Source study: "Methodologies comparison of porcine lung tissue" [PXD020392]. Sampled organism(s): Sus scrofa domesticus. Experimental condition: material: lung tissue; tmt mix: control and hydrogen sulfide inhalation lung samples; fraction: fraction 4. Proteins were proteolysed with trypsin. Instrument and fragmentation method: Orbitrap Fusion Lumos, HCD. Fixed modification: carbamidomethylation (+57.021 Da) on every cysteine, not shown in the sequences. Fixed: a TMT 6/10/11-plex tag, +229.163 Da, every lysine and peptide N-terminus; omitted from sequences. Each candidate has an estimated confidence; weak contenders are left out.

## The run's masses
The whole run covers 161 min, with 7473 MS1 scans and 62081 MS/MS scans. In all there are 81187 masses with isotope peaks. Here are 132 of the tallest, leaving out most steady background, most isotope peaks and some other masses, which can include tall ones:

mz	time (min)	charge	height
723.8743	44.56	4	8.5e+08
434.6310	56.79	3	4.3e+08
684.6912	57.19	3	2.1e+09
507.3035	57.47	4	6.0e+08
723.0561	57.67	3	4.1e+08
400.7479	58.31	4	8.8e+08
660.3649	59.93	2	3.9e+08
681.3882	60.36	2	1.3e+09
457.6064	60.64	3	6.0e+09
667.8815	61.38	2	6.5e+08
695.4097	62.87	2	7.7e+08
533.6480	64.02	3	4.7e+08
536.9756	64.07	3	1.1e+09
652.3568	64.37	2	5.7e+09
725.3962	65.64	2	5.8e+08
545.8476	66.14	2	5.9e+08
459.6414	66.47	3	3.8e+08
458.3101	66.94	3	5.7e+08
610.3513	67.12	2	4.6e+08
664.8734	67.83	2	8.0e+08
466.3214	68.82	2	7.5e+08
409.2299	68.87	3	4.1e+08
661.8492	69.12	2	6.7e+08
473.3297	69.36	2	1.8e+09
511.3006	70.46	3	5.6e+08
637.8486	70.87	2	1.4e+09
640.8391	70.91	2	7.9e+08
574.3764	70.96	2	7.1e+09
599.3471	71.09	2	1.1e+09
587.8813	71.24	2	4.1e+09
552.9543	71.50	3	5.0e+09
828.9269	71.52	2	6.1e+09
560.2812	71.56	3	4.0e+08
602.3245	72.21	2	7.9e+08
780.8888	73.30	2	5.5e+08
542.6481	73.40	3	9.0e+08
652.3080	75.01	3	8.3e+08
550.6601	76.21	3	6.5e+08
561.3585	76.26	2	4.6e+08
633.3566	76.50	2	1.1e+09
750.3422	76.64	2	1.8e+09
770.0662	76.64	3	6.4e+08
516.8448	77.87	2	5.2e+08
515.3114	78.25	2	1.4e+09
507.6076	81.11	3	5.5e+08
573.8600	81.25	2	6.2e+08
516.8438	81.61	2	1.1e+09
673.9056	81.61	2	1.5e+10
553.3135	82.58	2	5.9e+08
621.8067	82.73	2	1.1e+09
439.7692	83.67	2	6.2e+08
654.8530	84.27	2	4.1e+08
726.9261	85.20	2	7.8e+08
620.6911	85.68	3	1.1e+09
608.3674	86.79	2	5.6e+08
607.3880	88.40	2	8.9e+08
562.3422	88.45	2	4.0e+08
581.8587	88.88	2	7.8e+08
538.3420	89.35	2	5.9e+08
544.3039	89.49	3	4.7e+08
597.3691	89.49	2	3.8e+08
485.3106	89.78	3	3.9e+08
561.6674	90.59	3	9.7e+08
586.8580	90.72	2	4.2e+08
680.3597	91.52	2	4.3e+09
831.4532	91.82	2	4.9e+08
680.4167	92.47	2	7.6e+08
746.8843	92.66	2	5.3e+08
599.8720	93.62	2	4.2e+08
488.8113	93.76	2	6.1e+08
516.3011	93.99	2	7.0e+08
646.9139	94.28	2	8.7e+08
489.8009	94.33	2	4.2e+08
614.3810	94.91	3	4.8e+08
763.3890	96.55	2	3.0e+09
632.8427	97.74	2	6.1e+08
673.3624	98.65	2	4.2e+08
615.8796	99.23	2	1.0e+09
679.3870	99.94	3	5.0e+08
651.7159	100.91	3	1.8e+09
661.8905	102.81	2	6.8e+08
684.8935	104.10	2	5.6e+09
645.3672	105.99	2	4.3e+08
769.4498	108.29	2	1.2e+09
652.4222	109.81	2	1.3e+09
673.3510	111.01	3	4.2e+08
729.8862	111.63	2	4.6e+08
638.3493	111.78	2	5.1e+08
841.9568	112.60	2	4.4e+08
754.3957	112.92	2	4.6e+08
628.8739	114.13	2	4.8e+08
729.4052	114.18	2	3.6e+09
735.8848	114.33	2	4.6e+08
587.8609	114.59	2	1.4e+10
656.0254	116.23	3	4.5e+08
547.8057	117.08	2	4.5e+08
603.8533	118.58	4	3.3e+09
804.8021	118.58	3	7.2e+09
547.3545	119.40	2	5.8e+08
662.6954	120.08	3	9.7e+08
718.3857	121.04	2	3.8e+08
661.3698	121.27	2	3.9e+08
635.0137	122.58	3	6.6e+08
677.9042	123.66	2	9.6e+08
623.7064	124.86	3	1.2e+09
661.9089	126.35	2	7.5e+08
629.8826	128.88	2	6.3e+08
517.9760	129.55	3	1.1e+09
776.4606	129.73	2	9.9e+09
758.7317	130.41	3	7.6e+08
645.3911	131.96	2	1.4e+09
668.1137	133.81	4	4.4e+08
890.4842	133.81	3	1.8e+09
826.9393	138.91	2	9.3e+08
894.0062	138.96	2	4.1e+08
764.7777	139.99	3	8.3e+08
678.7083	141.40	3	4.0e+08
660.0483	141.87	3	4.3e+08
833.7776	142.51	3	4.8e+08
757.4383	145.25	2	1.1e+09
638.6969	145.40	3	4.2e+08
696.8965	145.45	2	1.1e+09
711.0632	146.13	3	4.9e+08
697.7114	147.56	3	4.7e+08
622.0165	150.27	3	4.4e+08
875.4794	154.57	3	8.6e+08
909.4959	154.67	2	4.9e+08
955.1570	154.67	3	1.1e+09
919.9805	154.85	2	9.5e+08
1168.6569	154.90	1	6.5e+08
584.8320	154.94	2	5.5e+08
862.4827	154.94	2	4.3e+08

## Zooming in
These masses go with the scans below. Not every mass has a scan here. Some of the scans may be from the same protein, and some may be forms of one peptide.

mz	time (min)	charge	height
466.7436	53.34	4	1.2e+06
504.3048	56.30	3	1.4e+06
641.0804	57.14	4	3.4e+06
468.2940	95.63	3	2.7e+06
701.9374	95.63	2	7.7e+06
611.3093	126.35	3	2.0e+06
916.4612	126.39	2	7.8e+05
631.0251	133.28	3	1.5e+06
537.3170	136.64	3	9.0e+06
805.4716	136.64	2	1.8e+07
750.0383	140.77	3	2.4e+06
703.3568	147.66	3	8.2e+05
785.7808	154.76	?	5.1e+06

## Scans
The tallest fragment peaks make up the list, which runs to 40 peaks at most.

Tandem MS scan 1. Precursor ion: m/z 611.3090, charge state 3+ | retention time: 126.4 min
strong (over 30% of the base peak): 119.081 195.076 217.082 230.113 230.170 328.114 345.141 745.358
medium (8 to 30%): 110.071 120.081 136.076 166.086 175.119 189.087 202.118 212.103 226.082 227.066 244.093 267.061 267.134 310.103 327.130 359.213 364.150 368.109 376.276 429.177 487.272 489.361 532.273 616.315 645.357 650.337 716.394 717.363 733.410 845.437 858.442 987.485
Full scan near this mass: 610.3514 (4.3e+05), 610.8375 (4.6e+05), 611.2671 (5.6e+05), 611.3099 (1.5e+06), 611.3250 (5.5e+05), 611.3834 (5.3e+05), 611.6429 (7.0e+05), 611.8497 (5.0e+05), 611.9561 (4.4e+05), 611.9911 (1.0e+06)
Identified fragments: 175.119 (y1 +R), 202.118 (y3²⁺ +VE), 532.273 (y4 +E), 645.357 (y5 +L), 716.394 (y6 +A), 845.437 (y7 +E), 359.213 (b1 +E), 487.272 (b2 +Q), 616.315 (b3 +E), 745.358 (b4 +E), 858.442 (b5 +L), 987.485 (b6 +E), 717.363 (a4), 230.170 (whole tag)
Ranking:
#1 EQEELEEALEVER 0.99

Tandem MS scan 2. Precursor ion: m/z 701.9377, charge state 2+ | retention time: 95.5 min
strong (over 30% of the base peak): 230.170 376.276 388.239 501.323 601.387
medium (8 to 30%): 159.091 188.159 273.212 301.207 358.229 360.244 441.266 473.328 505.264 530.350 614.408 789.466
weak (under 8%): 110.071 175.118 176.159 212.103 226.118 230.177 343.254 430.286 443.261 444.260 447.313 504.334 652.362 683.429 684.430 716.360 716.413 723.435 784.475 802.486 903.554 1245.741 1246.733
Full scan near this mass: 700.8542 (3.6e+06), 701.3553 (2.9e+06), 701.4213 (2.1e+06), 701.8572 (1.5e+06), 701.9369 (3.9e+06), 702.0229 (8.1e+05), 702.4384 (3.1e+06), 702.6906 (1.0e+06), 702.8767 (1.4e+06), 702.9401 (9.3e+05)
Identified fragments: 376.276 (y1 +K), 447.313 (y2 +A), 504.334 (y3 +G), 601.387 (y4 +P), 789.466 (y6 +ST), 301.207 (b1 +A), 388.239 (b2 +S), 501.323 (b3 +L), 614.408 (b4 +L), 802.486 (b6 +ST), 430.286 (y2-NH3), 684.430 (y5-H2O), 443.261 (y7-NH3²⁺), 683.429 (b5-H2O), 784.475 (b6-H2O), 273.212 (a1), 360.244 (a2), 473.328 (a3), 226.118 (int PGA), 230.170 (whole tag)
Ranking:
#1 ASLLSTPGAK 0.99

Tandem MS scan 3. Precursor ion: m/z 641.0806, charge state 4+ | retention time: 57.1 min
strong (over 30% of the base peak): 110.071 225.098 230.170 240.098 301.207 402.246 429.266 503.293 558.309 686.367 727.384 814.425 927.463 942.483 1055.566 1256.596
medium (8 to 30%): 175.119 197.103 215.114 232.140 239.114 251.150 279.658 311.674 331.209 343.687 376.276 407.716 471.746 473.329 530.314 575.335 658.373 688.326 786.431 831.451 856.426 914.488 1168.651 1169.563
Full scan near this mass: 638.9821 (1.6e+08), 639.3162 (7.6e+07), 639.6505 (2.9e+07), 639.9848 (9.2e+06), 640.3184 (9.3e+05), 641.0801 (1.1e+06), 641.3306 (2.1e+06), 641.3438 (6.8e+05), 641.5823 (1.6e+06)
Identified fragments: 175.119 (y1 +R), 232.140 (y2 +G), 331.209 (y3 +V), 402.246 (y4 +A), 503.293 (y5 +T), 727.384 (y7 +SH), 856.426 (y8 +E), 927.463 (y9 +A), 1169.563 (y11 +NQ), 1256.596 (y12 +S), 301.207 (b1 +A), 429.266 (b2 +Q), 558.309 (b3 +E), 686.367 (b4 +Q), 814.425 (b5 +Q), 942.483 (b6 +Q), 1055.566 (b7 +L), 1168.651 (b8 +I), 215.114 (y2-NH3), 311.674 (y6-H2O²⁺), 688.326 (y13-H2O²⁺), 530.314 (a3), 658.373 (a4), 786.431 (a5), 914.488 (a6), 197.103 (int HS-CO), 225.098 (int HS), 239.114 (int HT), 251.150 (int IH), 110.071 (imm H), 230.170 (whole tag)
Ranking:
#1 AQEQQQLIHSNQAESHTAVGR 0.99

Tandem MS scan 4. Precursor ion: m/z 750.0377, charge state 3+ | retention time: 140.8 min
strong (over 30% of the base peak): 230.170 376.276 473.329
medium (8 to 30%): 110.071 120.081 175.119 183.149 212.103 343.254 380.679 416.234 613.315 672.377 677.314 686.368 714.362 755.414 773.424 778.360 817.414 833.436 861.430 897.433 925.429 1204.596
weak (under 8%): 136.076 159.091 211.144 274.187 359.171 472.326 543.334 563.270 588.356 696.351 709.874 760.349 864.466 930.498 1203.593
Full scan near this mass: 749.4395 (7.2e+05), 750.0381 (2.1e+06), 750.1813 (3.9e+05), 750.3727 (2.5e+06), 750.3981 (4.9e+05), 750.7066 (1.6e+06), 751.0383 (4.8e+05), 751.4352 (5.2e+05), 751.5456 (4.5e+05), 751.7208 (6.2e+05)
Identified fragments: 376.276 (y1 +K), 473.329 (y2 +P), 588.356 (y3 +D), 864.466 (y5 +FE), 416.234 (b2 +AD), 563.270 (b3 +M[Oxidation]), 677.314 (b4 +N), 778.360 (b5 +T), 925.429 (b6 +F), 613.315 (b4-CH4SO), 714.362 (b5-CH4SO), 760.349 (b5-H2O), 861.430 (b6-CH4SO), 897.433 (a6), 212.103 (int PN), 359.171 (int FPN), 120.081 (imm F), 230.170 (whole tag)
Ranking:
#1 ADM[Oxidation]NTFPNFTFEDPK 0.99
Another precursor seems to contribute: IEAETVESDILGAQGTEVR, charge 3, m/z 749.40; its peaks: 175.119 (y1), 274.187 (y2), 543.334 (b3), 672.377 (b4), 773.424 (b5), 817.414 (y8), 930.498 (y9), 1203.593 (b9)

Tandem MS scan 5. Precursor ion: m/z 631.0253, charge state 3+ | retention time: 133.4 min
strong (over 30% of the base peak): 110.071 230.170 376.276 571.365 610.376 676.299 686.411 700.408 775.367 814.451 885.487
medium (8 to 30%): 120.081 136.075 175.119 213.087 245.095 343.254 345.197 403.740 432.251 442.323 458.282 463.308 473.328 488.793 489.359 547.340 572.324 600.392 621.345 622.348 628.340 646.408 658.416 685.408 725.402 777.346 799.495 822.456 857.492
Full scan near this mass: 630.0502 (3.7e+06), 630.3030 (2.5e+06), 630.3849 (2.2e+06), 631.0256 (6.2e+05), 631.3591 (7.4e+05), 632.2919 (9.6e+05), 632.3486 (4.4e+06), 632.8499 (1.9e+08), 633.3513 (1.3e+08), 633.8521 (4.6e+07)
Identified fragments: 376.276 (y1 +K), 463.308 (y2 +S), 610.376 (y3 +F), 725.402 (y4 +D), 822.456 (y5 +P), 343.254 (b1 +L), 442.323 (b2 +V), 571.365 (b3 +E), 700.408 (b4 +E), 814.451 (b5 +N), 885.487 (b6 +A), 857.492 (a6), 120.081 (imm F), 230.170 (whole tag)
Ranking:
#1 LVEENALAPDFSK 0.99

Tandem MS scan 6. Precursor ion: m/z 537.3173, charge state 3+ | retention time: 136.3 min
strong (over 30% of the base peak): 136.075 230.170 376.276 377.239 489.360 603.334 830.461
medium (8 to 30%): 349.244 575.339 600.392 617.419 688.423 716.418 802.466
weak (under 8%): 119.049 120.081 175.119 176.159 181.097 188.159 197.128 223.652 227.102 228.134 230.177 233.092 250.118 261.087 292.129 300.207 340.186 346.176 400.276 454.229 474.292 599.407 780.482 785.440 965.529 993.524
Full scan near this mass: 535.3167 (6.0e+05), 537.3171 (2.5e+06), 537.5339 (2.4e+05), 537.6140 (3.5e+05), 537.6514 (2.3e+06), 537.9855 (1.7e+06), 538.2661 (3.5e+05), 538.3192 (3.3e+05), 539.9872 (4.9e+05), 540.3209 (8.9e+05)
Identified fragments: 376.276 (y1 +K), 489.360 (y2 +L), 617.419 (y3 +Q), 780.482 (y4 +Y), 377.239 (b1 +F), 474.292 (b2 +P), 603.334 (b3 +E), 716.418 (b4 +L), 830.461 (b5 +N), 993.524 (b6 +Y), 599.407 (y3-H2O), 600.392 (y3-NH3), 349.244 (a1), 575.339 (a3), 688.423 (a4), 802.466 (a5), 965.529 (a6), 227.102 (int PE), 228.134 (int LN), 292.129 (int YQ), 340.186 (int PEL), 454.229 (int PELN), 120.081 (imm F), 136.075 (imm Y), 230.170 (whole tag)
Ranking:
#1 FPELNYQLK 0.99

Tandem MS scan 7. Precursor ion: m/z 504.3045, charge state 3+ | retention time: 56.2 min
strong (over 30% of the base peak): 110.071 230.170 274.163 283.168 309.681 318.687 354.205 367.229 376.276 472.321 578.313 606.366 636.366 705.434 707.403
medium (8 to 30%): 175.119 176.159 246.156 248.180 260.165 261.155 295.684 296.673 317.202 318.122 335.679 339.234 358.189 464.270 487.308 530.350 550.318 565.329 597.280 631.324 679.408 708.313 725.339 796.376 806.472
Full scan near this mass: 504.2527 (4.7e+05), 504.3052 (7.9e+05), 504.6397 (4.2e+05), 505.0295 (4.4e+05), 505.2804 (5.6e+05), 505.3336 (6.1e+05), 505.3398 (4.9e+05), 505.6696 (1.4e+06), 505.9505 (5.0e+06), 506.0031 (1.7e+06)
Identified fragments: 376.276 (y1 +K), 606.366 (y3 +TE), 705.434 (y4 +V), 367.229 (b1 +H), 565.329 (b3 +PT), 283.168 (b3²⁺), 636.366 (b4 +A), 318.687 (b4²⁺), 707.403 (b5 +A), 354.205 (b5²⁺), 806.472 (b6 +V), 487.308 (y2-H2O), 274.163 (b3-H2O²⁺), 309.681 (b4-H2O²⁺), 339.234 (a1), 679.408 (a5), 110.071 (imm H), 230.170 (whole tag)
Ranking:
#1 HPTAAVVTEK 0.99

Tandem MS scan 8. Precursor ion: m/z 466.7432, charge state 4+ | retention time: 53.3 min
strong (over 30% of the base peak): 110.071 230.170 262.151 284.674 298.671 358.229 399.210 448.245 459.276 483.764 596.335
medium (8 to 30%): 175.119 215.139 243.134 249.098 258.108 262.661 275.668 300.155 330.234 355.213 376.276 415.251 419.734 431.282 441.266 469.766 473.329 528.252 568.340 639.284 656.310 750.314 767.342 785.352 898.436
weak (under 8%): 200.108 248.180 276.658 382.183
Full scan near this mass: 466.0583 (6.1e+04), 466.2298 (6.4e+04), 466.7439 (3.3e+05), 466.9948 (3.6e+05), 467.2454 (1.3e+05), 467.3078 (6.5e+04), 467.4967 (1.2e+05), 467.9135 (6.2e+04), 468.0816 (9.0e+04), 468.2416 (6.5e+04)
Identified fragments: 175.119 (y1 +R), 262.151 (y2 +S), 399.210 (y3 +H), 200.108 (y3²⁺), 528.252 (y4 +E), 656.310 (y5 +Q), 785.352 (y6 +E), 898.436 (y7 +L), 358.229 (b1 +Q), 459.276 (b2 +T), 596.335 (b3 +H), 298.671 (b3²⁺), 355.213 (b4²⁺ +L), 419.734 (b5²⁺ +E), 448.245 (b6²⁺ +G), 483.764 (b7²⁺ +A), 382.183 (y3-NH3), 639.284 (y5-NH3), 767.342 (y6-H2O), 441.266 (b2-H2O), 330.234 (a1), 431.282 (a2), 568.340 (a3), 215.139 (int LE-CO), 243.134 (int LE), 258.108 (int EQ), 300.155 (int LEG), 110.071 (imm H), 230.170 (whole tag)
Ranking:
#1 QTHLEGALEQEHSR 0.99

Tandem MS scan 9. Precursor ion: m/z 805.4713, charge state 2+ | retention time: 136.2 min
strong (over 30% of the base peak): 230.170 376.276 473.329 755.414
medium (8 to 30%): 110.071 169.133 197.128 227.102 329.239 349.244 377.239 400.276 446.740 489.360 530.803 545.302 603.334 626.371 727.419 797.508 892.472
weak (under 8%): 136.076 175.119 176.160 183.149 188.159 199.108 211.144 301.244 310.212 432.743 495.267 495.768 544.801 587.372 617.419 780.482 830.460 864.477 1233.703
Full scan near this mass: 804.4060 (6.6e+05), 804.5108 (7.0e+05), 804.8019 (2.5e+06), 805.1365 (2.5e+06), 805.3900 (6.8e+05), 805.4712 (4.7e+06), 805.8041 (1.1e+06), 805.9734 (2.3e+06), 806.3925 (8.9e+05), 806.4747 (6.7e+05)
The same neutral mass as scan 6, at another charge and at about the same time. The peaks in common include scan 6's b1, b3, b5, y1, y2, y3 and y4.
Identified fragments: 376.276 (y1 +K), 489.360 (y2 +L), 617.419 (y3 +Q), 780.482 (y4 +Y), 1233.703 (y8), 377.239 (b1 +F), 603.334 (b3 +PE), 830.460 (b5 +LN), 349.244 (a1), 136.076 (imm Y), 230.170 (whole tag)
Ranking:
#1 FPELNYQLK 0.99
Another precursor seems to contribute: VAPEEHPVLLTEAPLNPK, charge 3, m/z 804.80; its peaks: 400.276 (b2), 473.329 (y2), 587.372 (y3), 626.371 (b4), 755.414 (b5), 797.508 (y5), 892.472 (b6)

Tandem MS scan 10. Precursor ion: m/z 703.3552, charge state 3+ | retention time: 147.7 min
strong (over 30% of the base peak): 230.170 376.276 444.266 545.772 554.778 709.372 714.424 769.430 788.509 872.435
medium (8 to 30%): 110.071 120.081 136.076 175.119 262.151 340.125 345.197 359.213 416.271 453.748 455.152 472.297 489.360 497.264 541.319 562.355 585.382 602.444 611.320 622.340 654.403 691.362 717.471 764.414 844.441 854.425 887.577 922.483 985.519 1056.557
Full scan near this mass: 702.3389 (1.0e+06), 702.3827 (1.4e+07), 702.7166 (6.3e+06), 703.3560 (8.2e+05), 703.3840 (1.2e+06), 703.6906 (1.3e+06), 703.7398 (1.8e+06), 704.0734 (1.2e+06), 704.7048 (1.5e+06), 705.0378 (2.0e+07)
Identified fragments: 175.119 (y1 +R), 262.151 (y2 +S), 359.213 (b1 +E), 472.297 (b2 +L), 585.382 (b3 +I), 714.424 (b4 +E), 120.081 (imm F), 230.170 (whole tag)
Ranking:
#1 ELIEPVLTCFNDADSR 0.90
Another precursor seems to contribute: DVPIDHSDLVADLLK, charge 3, m/z 703.41; its peaks: 376.276 (y1), 444.266 (b2), 489.360 (y2), 541.319 (b3), 602.444 (y3), 654.403 (b4), 717.471 (y4), 769.430 (b5), 788.509 (y5), 887.577 (y6)

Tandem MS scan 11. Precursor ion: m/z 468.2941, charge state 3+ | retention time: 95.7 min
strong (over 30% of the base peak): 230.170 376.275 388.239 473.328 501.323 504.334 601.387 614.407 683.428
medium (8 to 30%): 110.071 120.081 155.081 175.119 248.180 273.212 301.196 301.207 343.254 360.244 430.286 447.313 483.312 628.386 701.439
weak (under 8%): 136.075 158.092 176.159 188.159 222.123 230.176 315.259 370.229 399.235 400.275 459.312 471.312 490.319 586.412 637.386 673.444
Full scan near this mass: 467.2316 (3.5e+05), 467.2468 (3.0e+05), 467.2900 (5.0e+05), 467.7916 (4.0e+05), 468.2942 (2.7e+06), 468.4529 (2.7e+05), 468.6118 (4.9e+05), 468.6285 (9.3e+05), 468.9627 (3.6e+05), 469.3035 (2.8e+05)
Same neutral mass as scan 2, in a different charge state and at about the same time. Shared peaks include that scan's b1, b2, b3, b4, y1, y2, y3 and y4.
Identified fragments: 376.275 (y1 +K), 447.313 (y2 +A), 504.334 (y3 +G), 601.387 (y4 +P), 301.196 (y4²⁺), 301.207 (b1 +A), 388.239 (b2 +S), 501.323 (b3 +L), 614.407 (b4 +L), 701.439 (b5 +S), 430.286 (y2-NH3), 370.229 (b2-H2O), 483.312 (b3-H2O), 683.428 (b5-H2O), 273.212 (a1), 360.244 (a2), 473.328 (a3), 586.412 (a4), 673.444 (a5), 155.081 (int PG), 230.170 (whole tag)
Ranking:
#1 ASLLSTPGAK 0.99

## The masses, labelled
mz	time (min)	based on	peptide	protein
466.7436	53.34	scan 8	QTHLEGALEQEHSR	MMRN1
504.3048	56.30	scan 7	HPTAAVVTEK	STAT3
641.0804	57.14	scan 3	AQEQQQLIHSNQAESHTAVGR	MMRN1
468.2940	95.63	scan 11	ASLLSTPGAK	VAC14
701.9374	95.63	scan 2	ASLLSTPGAK	VAC14
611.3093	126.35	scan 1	EQEELEEALEVER	MNAT1
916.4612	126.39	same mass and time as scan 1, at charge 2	EQEELEEALEVER	MNAT1
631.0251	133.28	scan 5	LVEENALAPDFSK	MMRN1
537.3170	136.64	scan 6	FPELNYQLK	STAT3
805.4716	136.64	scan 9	FPELNYQLK	STAT3
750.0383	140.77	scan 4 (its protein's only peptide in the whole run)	ADM[Oxidation]NTFPNFTFEDPK	ATP5PF (rests on one peptide)
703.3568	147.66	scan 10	ELIEPVLTCFNDADSR	VAC14
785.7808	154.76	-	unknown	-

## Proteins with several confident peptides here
- Scans 2, 10 and 11: 2 peptides of Protein VAC14 homolog (VAC14, A0A8D0QNM6). These scans cover residues 93-108 and 506-515 of its 785 residues.
- Scans 3, 5 and 8: 3 peptides of Multimerin-1 (MMRN1, A0A4X1U7T7). These scans cover residues 272-292, 475-488 and 1072-1084 of its 1220 residues.
- Scans 6, 7 and 9: 2 peptides of Signal transducer and activator of transcription 3 (STAT3, Q19S50). These scans cover residues 131-140 and 355-363 of its 770 residues.